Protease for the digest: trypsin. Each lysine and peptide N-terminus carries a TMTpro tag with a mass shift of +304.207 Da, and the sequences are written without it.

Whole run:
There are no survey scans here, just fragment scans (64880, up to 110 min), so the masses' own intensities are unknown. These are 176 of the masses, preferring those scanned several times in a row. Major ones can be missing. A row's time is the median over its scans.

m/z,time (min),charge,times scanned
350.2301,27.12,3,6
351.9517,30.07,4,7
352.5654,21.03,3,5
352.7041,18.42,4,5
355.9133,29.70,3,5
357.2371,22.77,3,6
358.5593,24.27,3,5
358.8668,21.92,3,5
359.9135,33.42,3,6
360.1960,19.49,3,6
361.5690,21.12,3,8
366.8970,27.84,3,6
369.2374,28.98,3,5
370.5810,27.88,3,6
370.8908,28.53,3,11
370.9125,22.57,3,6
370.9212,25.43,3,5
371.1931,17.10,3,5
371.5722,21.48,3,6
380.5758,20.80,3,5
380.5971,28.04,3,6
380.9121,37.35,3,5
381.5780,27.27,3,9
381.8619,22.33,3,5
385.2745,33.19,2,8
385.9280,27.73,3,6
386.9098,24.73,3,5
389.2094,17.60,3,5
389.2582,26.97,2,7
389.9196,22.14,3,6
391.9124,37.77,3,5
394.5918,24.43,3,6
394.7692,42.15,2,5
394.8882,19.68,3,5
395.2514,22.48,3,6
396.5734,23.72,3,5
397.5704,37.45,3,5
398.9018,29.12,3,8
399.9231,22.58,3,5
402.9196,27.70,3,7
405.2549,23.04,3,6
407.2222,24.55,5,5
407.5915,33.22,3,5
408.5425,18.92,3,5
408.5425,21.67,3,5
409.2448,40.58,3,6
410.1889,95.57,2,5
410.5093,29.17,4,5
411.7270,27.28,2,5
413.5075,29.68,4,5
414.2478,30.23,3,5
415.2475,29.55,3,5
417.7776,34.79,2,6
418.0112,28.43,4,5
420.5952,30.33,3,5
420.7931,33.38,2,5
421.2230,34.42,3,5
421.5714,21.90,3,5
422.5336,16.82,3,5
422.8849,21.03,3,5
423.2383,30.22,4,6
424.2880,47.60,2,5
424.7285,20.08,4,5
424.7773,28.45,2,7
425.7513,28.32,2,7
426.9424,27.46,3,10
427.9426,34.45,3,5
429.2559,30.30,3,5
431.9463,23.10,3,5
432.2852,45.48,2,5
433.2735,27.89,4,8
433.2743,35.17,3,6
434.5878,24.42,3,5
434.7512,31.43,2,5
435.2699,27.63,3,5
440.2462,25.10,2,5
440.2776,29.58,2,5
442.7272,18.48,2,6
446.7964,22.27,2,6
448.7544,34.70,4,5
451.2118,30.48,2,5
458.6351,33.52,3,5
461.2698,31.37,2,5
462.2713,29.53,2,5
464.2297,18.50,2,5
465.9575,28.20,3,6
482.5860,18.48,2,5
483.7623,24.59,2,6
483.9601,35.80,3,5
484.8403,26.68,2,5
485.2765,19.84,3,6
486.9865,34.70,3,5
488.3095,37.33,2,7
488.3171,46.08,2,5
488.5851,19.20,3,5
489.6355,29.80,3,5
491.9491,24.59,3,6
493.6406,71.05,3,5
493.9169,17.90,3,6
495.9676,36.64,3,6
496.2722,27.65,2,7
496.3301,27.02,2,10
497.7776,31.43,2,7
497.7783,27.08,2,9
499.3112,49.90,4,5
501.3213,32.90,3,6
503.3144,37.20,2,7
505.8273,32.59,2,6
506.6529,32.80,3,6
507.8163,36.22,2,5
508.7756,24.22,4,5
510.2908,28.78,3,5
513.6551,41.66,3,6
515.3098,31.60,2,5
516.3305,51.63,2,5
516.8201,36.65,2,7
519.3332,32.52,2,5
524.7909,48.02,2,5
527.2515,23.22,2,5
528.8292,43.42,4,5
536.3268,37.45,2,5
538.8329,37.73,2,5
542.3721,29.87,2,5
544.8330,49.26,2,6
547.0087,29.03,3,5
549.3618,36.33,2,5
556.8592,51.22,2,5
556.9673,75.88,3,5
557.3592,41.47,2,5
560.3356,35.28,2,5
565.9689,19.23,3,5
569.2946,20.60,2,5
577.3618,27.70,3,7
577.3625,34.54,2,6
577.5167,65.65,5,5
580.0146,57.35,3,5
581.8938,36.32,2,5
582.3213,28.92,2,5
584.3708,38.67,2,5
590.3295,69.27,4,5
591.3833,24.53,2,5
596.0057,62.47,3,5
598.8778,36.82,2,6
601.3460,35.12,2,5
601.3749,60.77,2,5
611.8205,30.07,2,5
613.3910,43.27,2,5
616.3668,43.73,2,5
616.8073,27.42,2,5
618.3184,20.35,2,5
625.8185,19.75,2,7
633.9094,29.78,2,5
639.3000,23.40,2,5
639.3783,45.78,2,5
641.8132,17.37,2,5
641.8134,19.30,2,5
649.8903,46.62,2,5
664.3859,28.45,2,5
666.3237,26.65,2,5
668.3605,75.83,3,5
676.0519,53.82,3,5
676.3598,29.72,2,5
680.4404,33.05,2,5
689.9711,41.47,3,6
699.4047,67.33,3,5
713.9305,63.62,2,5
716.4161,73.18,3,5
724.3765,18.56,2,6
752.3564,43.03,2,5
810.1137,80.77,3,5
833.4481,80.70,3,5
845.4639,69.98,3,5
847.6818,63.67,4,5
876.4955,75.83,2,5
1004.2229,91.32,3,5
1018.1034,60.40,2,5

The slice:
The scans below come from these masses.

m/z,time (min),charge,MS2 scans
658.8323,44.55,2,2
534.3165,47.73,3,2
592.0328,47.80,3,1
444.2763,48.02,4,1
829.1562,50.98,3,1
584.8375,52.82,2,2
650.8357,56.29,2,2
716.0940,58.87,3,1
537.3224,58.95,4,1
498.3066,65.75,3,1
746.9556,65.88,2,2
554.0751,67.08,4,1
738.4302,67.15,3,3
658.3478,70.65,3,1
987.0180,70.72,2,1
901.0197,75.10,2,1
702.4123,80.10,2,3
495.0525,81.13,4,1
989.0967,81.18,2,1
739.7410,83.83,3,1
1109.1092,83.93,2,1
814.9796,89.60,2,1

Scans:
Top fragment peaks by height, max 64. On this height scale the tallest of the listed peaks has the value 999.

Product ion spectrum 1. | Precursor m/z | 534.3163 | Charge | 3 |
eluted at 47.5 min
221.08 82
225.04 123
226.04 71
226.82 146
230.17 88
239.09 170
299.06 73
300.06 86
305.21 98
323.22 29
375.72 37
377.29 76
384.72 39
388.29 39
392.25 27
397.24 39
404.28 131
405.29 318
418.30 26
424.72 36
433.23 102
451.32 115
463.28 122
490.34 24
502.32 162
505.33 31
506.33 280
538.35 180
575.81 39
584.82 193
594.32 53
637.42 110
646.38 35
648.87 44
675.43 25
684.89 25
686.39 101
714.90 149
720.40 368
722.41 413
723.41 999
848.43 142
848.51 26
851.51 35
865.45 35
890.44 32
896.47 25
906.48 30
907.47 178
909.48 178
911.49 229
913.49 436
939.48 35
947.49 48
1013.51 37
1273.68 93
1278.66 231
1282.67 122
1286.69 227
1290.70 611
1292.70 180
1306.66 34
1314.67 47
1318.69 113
Peak labels:
451.32 y1 +K
538.35 y2 +S
637.42 y3 +V
851.51 y5 +DV
392.25 b1 +S
463.28 b2 +A
594.32 b3 +M
375.72 b4^2 +R
865.45 b5 +D
433.23 b5^2
575.81 b8^2 +VVS
848.43 b5-NH3
424.72 b5-NH3^2
947.49 b6-NH3
305.21 tag ion
ID: SAMRDVVSK
Match confidence: probable, 90%

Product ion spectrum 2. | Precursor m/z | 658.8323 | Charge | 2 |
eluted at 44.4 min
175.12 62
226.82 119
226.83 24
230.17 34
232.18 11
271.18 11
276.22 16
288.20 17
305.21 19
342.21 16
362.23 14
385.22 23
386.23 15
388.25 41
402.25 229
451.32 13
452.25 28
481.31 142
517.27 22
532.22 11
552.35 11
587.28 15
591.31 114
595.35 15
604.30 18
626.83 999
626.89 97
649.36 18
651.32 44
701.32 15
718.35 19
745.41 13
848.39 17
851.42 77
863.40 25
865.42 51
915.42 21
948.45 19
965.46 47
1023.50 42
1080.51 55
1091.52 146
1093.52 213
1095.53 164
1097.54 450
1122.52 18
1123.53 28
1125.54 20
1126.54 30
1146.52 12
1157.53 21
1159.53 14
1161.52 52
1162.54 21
Peak labels:
175.12 y1 +R
288.20 y2 +L
402.25 y3 +N
517.27 y4 +D
604.30 y5 +S
718.35 y6 +N
865.42 y7 +F
452.25 b1 +M(ox)
915.42 b5
271.18 y2-NH3
385.22 y3-NH3
587.28 y5-NH3
701.32 y6-NH3
848.39 y7-NH3
649.36 b3-CH4SO
851.42 b5-CH4SO
965.46 b6-CH4SO
626.83 prec-CH4SO^2
305.21 tag ion
ID: M(ox)FNSDNLR
Match confidence: probable, 90%

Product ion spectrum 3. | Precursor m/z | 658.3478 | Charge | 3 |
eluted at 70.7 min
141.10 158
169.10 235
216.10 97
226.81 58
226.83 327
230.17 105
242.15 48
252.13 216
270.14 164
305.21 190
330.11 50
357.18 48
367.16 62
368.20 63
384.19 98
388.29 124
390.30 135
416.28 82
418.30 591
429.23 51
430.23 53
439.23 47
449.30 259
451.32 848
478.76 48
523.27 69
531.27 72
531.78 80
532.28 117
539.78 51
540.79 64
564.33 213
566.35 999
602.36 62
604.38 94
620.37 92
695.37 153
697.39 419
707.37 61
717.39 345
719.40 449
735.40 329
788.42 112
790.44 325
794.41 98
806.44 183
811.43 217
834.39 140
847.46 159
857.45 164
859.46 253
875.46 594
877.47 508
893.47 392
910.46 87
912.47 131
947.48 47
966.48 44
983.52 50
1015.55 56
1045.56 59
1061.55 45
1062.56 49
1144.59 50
Peak labels:
451.32 y1 +K
566.35 y2 +D
697.39 y3 +M
811.43 y4 +N
912.47 y5 +T
983.52 y6 +A
540.79 y7^2 +P
418.30 b1 +I
604.38 b2 +W
719.40 b3 +D
806.44 b4 +S
893.47 b5 +S
1061.55 b7 +PA
794.41 y4-NH3
966.48 y6-NH3
1062.56 y7-H2O
531.78 y7-H2O^2
532.28 y7-NH3^2
788.42 b4-H2O
875.46 b5-H2O
1144.59 b8-H2O
390.30 a1
141.10 internal-PA-CO
169.10 internal-PA
216.10 internal-TN
252.13 internal-PAT-H2O
270.14 internal-PAT
357.18 internal-SPAT
384.19 internal-PATN
305.21 tag ion
ID: IWDSSPATNMDK
Match confidence: confident, 99%

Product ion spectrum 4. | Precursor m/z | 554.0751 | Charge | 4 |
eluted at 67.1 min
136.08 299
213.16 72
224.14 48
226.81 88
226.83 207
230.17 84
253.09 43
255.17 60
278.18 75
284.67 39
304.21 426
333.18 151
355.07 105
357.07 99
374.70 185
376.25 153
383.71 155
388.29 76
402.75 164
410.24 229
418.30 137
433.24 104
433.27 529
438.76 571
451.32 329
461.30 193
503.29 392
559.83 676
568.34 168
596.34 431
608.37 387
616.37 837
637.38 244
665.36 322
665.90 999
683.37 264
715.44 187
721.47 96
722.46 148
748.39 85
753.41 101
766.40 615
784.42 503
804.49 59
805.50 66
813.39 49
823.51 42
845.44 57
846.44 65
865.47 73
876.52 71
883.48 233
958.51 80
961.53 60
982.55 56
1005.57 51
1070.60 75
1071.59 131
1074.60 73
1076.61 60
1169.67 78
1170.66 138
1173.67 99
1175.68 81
Peak labels:
304.21 y2^2 +KR
876.52 y5 +GPD
438.76 y5^2
1005.57 y6 +E
503.29 y6^2
559.83 y7^2 +I
616.37 y8^2 +L
665.90 y9^2 +V
715.44 y10^2 +V
376.25 b1 +A
433.27 b2 +G
596.34 b3 +Y
683.37 b4 +S
784.42 b5 +T
883.48 b6 +V
982.55 b7 +V
665.36 b4-H2O
766.40 b5-H2O
865.47 b6-H2O
568.34 a3
213.16 internal-VL
136.08 Imm-Y
ID: AGYSTVVLIEGPDKR
Match confidence: confident, 99%

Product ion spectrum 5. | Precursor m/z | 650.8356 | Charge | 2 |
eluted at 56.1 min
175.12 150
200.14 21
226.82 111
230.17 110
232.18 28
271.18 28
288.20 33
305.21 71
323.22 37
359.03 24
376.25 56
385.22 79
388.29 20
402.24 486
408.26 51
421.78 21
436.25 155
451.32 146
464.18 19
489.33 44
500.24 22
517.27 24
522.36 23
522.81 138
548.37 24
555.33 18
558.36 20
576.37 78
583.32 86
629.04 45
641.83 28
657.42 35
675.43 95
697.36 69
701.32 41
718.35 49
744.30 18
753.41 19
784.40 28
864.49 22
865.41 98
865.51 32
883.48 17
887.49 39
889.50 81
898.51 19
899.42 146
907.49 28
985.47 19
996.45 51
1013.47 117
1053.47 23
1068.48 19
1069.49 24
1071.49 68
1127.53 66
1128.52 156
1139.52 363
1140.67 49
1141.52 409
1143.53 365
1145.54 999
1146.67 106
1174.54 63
Compared with scan 2, the neutral mass is about 15.99 Da lighter. Recurring here: scan 2's y1, y2, y3, y4, y6 and y7. Moved by the same mass: that scan's b1 to 436.25, b5 to 899.42.
Peak labels:
175.12 y1 +R
288.20 y2 +L
402.24 y3 +N
517.27 y4 +D
718.35 y6 +NS
865.41 y7 +F
436.25 b1 +M
583.32 b2 +F
697.36 b3 +N
784.40 b4 +S
899.42 b5 +D
1013.47 b6 +N
271.18 y2-NH3
385.22 y3-NH3
500.24 y4-NH3
701.32 y6-NH3
408.26 a1
555.33 a2
985.47 a6
641.83 prec-H2O^2
464.18 internal-FNSD
305.21 tag ion
ID: MFNSDNLR
Match confidence: confident, 99%

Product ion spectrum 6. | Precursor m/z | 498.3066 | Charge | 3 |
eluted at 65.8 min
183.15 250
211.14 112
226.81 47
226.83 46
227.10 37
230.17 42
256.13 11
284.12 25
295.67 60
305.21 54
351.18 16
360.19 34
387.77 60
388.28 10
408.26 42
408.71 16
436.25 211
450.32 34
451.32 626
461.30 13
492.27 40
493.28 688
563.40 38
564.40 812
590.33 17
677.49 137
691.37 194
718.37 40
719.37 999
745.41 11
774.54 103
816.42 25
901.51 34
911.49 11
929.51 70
Peak labels:
451.32 y1 +K
564.40 y2 +I
677.49 y3 +I
774.54 y4 +P
387.77 y4^2
436.25 b1 +M
493.28 b2 +G
590.33 b3 +P
719.37 b4 +E
816.42 b5 +P
929.51 b6 +I
911.49 b6-H2O
408.26 a1
691.37 a4
901.51 a6
183.15 internal-PI-CO
211.14 internal-PI
227.10 internal-PE
284.12 internal-GPE
305.21 tag ion
ID: MGPEPIIK
Match confidence: confident, 99%

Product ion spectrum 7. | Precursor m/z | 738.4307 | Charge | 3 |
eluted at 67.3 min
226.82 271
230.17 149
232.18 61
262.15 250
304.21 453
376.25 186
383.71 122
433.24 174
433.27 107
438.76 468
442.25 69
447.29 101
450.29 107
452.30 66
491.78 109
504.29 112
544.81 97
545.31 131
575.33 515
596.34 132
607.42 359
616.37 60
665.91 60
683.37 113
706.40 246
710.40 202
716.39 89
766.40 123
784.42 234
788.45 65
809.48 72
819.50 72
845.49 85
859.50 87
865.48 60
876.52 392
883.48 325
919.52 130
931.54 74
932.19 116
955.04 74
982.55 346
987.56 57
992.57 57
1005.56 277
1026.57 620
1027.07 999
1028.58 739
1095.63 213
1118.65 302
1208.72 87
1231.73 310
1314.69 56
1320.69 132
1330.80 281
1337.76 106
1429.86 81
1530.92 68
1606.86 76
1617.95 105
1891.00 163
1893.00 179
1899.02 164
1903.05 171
Same neutral mass as scan 4, in a different charge state and at about the same time. Recurring here: that scan's b6, b7, y2^2, y5, y5^2, y6, y8^2 and y9^2.
Peak labels:
607.42 y2 +KR
304.21 y2^2
819.50 y4 +PD
876.52 y5 +G
438.76 y5^2
1005.56 y6 +E
1118.65 y7 +I
1231.73 y8 +L
616.37 y8^2
1330.80 y9 +V
665.91 y9^2
1429.86 y10 +V
1530.92 y11 +T
1617.95 y12 +S
809.48 y12^2
919.52 y14^2 +GY
376.25 b1 +A
433.27 b2 +G
596.34 b3 +Y
683.37 b4 +S
784.42 b5 +T
883.48 b6 +V
982.55 b7 +V
1095.63 b8 +L
1208.72 b9 +I
1337.76 b10 +E
1606.86 b13 +GPD
859.50 y5-NH3
987.56 y6-H2O
766.40 b5-H2O
ID: AGYSTVVLIEGPDKR
Match confidence: confident, 99%

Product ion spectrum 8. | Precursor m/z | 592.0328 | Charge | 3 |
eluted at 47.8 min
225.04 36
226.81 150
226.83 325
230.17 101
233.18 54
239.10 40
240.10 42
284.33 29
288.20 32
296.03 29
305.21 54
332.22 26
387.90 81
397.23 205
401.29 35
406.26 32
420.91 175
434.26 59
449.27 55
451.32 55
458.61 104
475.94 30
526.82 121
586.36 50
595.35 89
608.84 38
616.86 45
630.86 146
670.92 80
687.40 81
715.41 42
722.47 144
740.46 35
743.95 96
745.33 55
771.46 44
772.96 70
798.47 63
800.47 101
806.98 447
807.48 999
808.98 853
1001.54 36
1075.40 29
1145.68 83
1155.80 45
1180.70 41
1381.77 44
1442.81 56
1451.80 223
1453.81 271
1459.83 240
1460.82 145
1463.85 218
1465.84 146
Peak labels:
288.20 y2 +LR
401.29 y3 +L
722.47 y6 +HAI
670.92 y9^2 +GKE
434.26 b1 +E
526.82 b4^2 +GKE
595.35 b5^2 +H
630.86 b6^2 +A
687.40 b7^2 +I
743.95 b8^2 +L
406.26 a1
586.36 prec-NH3^3
305.21 tag ion
ID: EGKEHAILLR
Match confidence: confident, 99%

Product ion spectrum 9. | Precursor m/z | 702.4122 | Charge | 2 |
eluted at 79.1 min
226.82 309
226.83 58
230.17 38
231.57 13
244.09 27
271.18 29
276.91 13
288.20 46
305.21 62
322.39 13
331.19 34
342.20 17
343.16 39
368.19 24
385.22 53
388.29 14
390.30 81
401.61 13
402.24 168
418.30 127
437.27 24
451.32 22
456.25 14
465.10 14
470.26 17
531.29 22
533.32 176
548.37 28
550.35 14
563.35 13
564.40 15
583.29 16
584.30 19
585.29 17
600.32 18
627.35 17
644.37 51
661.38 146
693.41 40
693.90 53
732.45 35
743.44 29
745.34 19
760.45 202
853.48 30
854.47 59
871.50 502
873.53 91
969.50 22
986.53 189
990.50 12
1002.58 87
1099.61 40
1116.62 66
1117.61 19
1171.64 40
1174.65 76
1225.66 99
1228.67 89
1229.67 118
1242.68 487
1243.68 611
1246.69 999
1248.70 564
Peak labels:
288.20 y2 +IR
402.24 y3 +N
531.29 y4 +E
644.37 y5 +L
743.44 y6 +V
871.50 y7 +Q
986.53 y8 +D
418.30 b1 +I
533.32 b2 +D
661.38 b3 +Q
760.45 b4 +V
873.53 b5 +L
1002.58 b6 +E
1116.62 b7 +N
271.18 y2-NH3
385.22 y3-NH3
627.35 y5-NH3
853.48 y7-H2O
854.47 y7-NH3
969.50 y8-NH3
390.30 a1
732.45 a4
693.41 prec-H2O^2
693.90 prec-NH3^2
342.20 internal-VLE
343.16 internal-DQV
456.25 internal-DQVL
470.26 internal-QVLE
305.21 tag ion
ID: IDQVLENIR
Match confidence: confident, 99%

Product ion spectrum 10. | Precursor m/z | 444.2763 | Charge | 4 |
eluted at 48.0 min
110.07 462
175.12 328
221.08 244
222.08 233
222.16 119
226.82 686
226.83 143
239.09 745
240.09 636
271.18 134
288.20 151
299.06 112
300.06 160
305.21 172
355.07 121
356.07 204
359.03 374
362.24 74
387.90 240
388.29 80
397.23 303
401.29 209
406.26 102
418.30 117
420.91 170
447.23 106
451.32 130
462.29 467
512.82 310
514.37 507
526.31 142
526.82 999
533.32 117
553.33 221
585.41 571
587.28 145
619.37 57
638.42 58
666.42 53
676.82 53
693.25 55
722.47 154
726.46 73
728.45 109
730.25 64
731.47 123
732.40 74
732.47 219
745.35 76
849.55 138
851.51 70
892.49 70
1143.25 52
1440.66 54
Same neutral mass as scan 8, in a different charge state and at about the same time. The peaks in common include scan 8's b4^2, y2, y3 and y6.
Peak labels:
175.12 y1 +R
288.20 y2 +L
401.29 y3 +L
514.37 y4 +I
585.41 y5 +A
722.47 y6 +H
851.51 y7 +E
462.29 b3^2 +EGK
526.82 b4^2 +E
397.23 b5^3 +H
420.91 b6^3 +A
271.18 y2-NH3
406.26 a1
619.37 internal-GKE
110.07 Imm-H
305.21 tag ion
ID: EGKEHAILLR
Match confidence: confident, 99%

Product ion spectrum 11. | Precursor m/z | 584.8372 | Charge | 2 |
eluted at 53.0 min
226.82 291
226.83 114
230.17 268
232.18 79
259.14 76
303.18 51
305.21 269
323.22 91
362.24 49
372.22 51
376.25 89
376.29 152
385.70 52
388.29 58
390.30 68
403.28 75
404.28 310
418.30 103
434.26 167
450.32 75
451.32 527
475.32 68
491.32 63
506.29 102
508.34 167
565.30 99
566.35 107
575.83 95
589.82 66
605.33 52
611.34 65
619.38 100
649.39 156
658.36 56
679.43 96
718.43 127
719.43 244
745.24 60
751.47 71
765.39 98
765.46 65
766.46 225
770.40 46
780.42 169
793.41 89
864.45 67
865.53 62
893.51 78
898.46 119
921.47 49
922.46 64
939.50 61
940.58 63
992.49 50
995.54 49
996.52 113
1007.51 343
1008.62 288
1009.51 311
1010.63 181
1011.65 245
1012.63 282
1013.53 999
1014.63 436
Peak labels:
765.39 y7
404.28 b1 +V
780.42 b5
893.51 b6 +L
259.14 y2-NH3
372.22 y3-NH3
376.29 a1
575.83 prec-H2O^2
305.21 tag ion
ID: VGTSMLTR
Match confidence: probable, 90%

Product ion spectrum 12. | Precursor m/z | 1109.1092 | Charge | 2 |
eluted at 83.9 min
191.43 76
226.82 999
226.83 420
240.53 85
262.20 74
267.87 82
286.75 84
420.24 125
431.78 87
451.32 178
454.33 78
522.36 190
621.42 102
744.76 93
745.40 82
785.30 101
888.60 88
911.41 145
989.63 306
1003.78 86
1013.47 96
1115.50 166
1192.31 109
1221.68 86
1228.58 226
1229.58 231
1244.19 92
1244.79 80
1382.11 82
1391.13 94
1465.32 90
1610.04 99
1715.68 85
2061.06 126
Peak labels:
451.32 y1 +K
522.36 y2 +A
621.42 y3 +V
989.63 y7
420.24 b1 +D
911.41 b6
1115.50 b8 +FG
1228.58 b9 +I
1229.58 b9 13C
ID: DGTMSDFGIPASIVAK
Match confidence: probable, 90%

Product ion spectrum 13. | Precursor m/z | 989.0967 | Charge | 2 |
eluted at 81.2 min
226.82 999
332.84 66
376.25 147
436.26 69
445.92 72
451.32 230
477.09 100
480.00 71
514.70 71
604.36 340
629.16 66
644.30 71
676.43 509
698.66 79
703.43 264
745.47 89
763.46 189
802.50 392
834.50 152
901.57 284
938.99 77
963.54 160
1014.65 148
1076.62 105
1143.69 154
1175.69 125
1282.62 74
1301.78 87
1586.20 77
Peak labels:
451.32 y1 +K
676.43 y3 +PQ
763.46 y4 +S
834.50 y5 +A
963.54 y6 +E
1076.62 y7 +L
1175.69 y8 +V
376.25 b1 +A
604.36 b3 +LD
703.43 b4 +V
802.50 b5 +V
901.57 b6 +V
1014.65 b7 +L
1143.69 b8 +E
ID: ALDVVVLEASPQK
Match confidence: confident, 99%

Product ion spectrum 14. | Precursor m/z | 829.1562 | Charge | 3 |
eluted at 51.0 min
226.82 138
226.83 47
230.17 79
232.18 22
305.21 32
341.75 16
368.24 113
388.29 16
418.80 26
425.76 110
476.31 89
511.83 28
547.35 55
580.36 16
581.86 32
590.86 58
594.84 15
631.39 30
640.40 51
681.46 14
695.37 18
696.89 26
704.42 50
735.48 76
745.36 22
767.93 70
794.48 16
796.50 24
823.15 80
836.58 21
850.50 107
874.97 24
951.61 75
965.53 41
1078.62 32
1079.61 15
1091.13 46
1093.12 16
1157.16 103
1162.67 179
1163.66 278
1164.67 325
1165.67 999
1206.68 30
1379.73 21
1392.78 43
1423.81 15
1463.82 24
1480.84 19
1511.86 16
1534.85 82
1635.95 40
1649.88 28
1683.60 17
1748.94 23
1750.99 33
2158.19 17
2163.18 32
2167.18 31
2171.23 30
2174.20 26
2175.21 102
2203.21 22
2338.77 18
Peak labels:
735.48 y3 +KQR
368.24 y3^2
850.50 y4 +D
425.76 y4^2
965.53 y5 +D
1078.62 y6 +L
1206.68 y7 +Q
1392.78 y9 +SV
696.89 y9^2
1463.82 y10 +A
1534.85 y11 +A
767.93 y11^2
1649.88 y12 +D
1748.94 y13 +V
874.97 y13^2
836.58 b2 +KV
418.80 b2^2
951.61 b3 +D
476.31 b3^2
511.83 b4^2 +A
547.35 b5^2 +A
590.86 b6^2 +S
640.40 b7^2 +V
704.42 b8^2 +Q
1635.95 b10 +LD
1750.99 b11 +D
594.84 y7-H2O^2
581.86 b6-H2O^2
631.39 b7-H2O^2
823.15 prec-H2O^3
305.21 tag ion
ID: KVDAASVQLDDKQR
Match confidence: confident, 99%

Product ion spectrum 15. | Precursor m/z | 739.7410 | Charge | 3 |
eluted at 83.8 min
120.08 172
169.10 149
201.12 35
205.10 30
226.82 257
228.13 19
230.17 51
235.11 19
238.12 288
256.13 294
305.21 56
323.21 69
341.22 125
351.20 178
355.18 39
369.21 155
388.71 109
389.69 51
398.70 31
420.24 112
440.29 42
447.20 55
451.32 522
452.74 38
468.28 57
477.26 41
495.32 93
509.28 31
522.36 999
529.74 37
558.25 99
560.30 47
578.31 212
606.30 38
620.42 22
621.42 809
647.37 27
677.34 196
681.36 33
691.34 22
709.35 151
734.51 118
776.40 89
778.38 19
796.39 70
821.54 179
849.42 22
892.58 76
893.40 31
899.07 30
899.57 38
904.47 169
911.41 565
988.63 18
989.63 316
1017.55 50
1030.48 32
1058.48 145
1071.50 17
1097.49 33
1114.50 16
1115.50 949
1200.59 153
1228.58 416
Same neutral mass as scan 12, at another charge and at about the same time. Shared peaks include scan 12's b1, b6, b8, b9, y1, y2, y3 and y7.
Peak labels:
451.32 y1 +K
522.36 y2 +A
621.42 y3 +V
734.51 y4 +I
821.54 y5 +S
892.58 y6 +A
989.63 y7 +P
495.32 y7^2
420.24 b1 +D
477.26 b2 +G
578.31 b3 +T
709.35 b4 +M
796.39 b5 +S
911.41 b6 +D
1058.48 b7 +F
1115.50 b8 +G
1228.58 b9 +I
560.30 b3-H2O
691.34 b4-H2O
778.38 b5-H2O
893.40 b6-H2O
1097.49 b8-H2O
681.36 a4
1030.48 a7
1200.59 a9
169.10 internal-PA
201.12 internal-SI
205.10 internal-FG
238.12 internal-PAS-H2O
256.13 internal-PAS
369.21 internal-IPAS
468.28 internal-PASIV
120.08 Imm-F
305.21 tag ion
ID: DGTMSDFGIPASIVAK
Match confidence: confident, 99%

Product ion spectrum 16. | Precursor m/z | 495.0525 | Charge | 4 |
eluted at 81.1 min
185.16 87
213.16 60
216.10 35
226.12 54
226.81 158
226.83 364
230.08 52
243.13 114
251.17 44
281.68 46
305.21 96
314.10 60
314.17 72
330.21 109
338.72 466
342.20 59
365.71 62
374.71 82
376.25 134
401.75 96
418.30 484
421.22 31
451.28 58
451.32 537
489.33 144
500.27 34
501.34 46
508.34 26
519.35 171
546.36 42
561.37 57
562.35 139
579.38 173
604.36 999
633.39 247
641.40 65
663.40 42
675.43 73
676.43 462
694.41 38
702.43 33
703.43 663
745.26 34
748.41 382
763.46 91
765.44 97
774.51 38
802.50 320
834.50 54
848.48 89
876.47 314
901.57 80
The same neutral mass as scan 13, in a different charge state and at about the same time. Shared peaks include that scan's b3, b4, b5, b6, y1, y3, y4 and y5.
Peak labels:
451.32 y1 +K
579.38 y2 +Q
676.43 y3 +P
338.72 y3^2
763.46 y4 +S
834.50 y5 +A
376.25 b1 +A
489.33 b2 +L
604.36 b3 +D
703.43 b4 +V
802.50 b5 +V
901.57 b6 +V
561.37 y2-H2O
562.35 y2-NH3
281.68 y2-NH3^2
330.21 y3-NH3^2
675.43 a4
774.51 a5
185.16 internal-VL-CO
213.16 internal-VL
226.12 internal-PQ
243.13 internal-LE
314.17 internal-DVV
342.20 internal-VLE
305.21 tag ion
ID: ALDVVVLEASPQK
Match confidence: confident, 99%

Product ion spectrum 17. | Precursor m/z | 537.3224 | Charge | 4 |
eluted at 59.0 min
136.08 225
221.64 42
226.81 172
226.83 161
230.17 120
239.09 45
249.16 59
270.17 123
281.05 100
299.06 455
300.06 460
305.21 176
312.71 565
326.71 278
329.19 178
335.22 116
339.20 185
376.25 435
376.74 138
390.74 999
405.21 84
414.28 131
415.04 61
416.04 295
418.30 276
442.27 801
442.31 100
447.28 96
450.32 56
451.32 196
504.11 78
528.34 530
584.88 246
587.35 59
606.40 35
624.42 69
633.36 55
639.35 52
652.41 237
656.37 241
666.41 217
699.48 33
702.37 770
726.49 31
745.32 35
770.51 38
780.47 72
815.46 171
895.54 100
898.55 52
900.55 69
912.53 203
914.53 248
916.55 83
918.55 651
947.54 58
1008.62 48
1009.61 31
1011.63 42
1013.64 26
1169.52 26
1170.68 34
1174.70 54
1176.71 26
Peak labels:
451.32 y1 +K
442.31 y2^2 +K
528.34 y4^2 +GD
584.88 y5^2 +I
666.41 y6^2 +Y
780.47 y8^2 +DI
390.74 y8^4
376.25 b1 +A
587.35 b3 +PN
702.37 b4 +D
815.46 b5 +I
136.08 Imm-Y
305.21 tag ion
ID: APNDIYIGDKK
Match confidence: confident, 99%

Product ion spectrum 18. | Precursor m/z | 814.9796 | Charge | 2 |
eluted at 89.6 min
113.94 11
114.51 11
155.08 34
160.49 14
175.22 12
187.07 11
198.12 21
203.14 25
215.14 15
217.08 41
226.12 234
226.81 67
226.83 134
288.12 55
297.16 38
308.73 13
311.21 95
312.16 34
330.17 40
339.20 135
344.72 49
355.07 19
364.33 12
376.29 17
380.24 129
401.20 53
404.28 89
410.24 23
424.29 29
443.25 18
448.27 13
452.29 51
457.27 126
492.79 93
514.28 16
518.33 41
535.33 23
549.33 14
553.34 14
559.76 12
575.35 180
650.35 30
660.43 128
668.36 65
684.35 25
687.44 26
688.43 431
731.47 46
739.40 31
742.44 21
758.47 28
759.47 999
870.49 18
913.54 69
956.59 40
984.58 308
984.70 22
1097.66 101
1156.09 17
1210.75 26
Peak labels:
203.14 y2 +AL
870.49 y9
404.28 b1 +V
518.33 b2 +N
575.35 b3 +G
688.43 b4 +I
759.47 b5 +A
913.54 b7 +PG
984.58 b8 +A
1097.66 b9 +I
1210.75 b10 +L
401.20 y4-H2O
514.28 y5-H2O
742.44 b5-NH3
376.29 a1
660.43 a4
731.47 a5
956.59 a8
155.08 internal-PG
187.07 internal-DA
215.14 internal-LT
217.08 internal-TD
226.12 internal-APG
288.12 internal-TDA
297.16 internal-APGA
312.16 internal-LTD-H2O
330.17 internal-LTD
339.20 internal-GIAP
443.25 internal-ILTD
452.29 internal-PGAIL
553.34 internal-PGAILT
ID: VNGIAPGAILTDAL
Match confidence: confident, 99%

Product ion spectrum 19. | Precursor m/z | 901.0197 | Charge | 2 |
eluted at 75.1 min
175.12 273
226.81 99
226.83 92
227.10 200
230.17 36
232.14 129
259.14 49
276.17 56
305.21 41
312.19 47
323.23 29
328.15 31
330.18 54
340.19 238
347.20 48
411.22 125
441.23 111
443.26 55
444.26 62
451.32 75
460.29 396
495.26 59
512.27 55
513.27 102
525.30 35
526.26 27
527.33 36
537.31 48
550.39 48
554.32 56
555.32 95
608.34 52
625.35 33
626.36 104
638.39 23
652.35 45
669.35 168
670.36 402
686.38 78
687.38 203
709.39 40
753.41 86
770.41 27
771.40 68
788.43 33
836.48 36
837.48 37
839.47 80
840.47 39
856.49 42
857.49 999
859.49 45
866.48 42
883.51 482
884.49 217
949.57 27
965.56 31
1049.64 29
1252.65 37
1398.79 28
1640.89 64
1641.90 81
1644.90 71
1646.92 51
Peak labels:
451.32 y1 +K
550.39 y2 +V
836.48 y5 +GND
949.57 y6 +L
525.30 b2 +YG
638.39 b3 +I
753.41 b4 +D
965.56 b6 +VL
305.21 tag ion
837.48 y5 13C
ID: YGIDVLGNDVK
Match confidence: probable, 90%

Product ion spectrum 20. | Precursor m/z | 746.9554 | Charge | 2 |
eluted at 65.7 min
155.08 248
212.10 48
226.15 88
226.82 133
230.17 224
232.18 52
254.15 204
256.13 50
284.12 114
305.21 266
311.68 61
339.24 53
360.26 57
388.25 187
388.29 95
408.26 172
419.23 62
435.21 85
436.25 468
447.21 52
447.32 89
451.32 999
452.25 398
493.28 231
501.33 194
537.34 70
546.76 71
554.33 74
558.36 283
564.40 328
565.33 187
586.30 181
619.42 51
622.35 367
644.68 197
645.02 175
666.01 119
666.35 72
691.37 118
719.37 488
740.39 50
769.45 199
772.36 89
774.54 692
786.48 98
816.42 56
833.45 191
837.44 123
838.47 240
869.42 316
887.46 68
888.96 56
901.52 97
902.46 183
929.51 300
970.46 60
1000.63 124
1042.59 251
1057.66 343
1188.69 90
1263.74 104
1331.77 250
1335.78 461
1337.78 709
Same neutral mass as scan 6, in a different charge state and at about the same time. Shared peaks include that scan's b1, b2, b4, b5, b6, y1, y2 and y4.
Peak labels:
451.32 y1 +K
564.40 y2 +I
774.54 y4 +PI
1000.63 y6 +PE
1057.66 y7 +G
436.25 b1 +M
493.28 b2 +G
719.37 b4 +PE
816.42 b5 +P
929.51 b6 +I
1042.59 b7 +I
408.26 a1
691.37 a4
901.52 a6
284.12 internal-GPE
305.21 tag ion
ID: MGPEPIIK
Match confidence: confident, 99%

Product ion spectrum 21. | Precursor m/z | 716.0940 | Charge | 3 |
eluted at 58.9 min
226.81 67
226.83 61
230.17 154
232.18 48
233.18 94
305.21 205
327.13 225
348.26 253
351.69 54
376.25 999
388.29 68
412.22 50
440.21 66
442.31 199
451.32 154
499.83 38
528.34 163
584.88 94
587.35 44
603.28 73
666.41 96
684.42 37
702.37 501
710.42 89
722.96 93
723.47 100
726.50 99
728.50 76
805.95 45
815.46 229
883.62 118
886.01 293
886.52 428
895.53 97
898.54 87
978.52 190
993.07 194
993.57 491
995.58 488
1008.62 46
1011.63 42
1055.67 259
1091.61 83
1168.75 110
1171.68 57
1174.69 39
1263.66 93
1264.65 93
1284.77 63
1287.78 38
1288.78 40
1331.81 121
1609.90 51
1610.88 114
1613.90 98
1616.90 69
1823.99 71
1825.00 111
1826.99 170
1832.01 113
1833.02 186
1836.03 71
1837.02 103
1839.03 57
The same neutral mass as scan 17, in a different charge state and at about the same time. The peaks in common include that scan's b3, b4, b5, y1, y2^2, y4^2, y5^2 and y6^2.
Peak labels:
451.32 y1 +K
883.62 y2 +K
442.31 y2^2
499.83 y3^2 +D
1055.67 y4 +G
528.34 y4^2
1168.75 y5 +I
584.88 y5^2
1331.81 y6 +Y
666.41 y6^2
722.96 y7^2 +I
886.01 y10^2 +PND
376.25 b1 +A
587.35 b3 +PN
702.37 b4 +D
815.46 b5 +I
978.52 b6 +Y
1091.61 b7 +I
1263.66 b9 +GD
348.26 a1
710.42 prec-NH3^3
327.13 internal-PND
440.21 internal-PNDI
603.28 internal-PNDIY
305.21 tag ion
886.52 y10^2 13C
1264.65 b9 13C
ID: APNDIYIGDKK
Match confidence: confident, 99%

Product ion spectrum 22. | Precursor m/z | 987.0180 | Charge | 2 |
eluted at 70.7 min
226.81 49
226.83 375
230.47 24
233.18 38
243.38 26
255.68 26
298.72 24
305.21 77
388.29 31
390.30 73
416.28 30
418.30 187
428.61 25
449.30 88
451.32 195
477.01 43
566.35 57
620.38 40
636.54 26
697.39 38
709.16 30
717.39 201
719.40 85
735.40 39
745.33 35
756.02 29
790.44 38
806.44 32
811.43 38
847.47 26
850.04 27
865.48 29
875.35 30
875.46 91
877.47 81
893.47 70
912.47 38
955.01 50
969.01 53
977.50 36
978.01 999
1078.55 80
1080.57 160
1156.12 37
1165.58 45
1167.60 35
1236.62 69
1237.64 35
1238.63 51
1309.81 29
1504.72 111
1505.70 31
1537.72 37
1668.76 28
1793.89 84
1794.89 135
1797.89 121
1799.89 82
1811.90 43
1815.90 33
Same neutral mass as scan 3, in a different charge state and at about the same time. Recurring here: scan 3's b3, b4, b5, y1, y2, y3, y4 and y5.
Peak labels:
451.32 y1 +K
566.35 y2 +D
697.39 y3 +M
811.43 y4 +N
912.47 y5 +T
1080.57 y7 +PA
1167.60 y8 +S
418.30 b1 +I
719.40 b3 +WD
806.44 b4 +S
893.47 b5 +S
1236.62 y9-H2O
1537.72 y11-H2O
875.46 b5-H2O
1504.72 b11-H2O
1505.70 b11-NH3
390.30 a1
978.01 prec-H2O^2
305.21 tag ion
ID: IWDSSPATNMDK
Match confidence: confident, 99%

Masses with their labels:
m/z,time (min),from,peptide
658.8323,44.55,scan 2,M(ox)FNSDNLR
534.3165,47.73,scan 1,SAMRDVVSK
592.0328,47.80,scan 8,EGKEHAILLR
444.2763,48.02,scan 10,EGKEHAILLR
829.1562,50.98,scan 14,KVDAASVQLDDKQR
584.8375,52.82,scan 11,VGTSMLTR
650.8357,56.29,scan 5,MFNSDNLR
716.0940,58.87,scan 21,APNDIYIGDKK
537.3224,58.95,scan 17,APNDIYIGDKK
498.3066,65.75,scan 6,MGPEPIIK
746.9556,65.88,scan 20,MGPEPIIK
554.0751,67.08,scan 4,AGYSTVVLIEGPDKR
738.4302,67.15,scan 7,AGYSTVVLIEGPDKR
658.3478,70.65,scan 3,IWDSSPATNMDK
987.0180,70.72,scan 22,IWDSSPATNMDK
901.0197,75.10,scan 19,YGIDVLGNDVK
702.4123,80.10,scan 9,IDQVLENIR
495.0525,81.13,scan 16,ALDVVVLEASPQK
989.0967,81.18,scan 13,ALDVVVLEASPQK
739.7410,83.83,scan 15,DGTMSDFGIPASIVAK
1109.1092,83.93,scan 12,DGTMSDFGIPASIVAK
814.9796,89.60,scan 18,VNGIAPGAILTDAL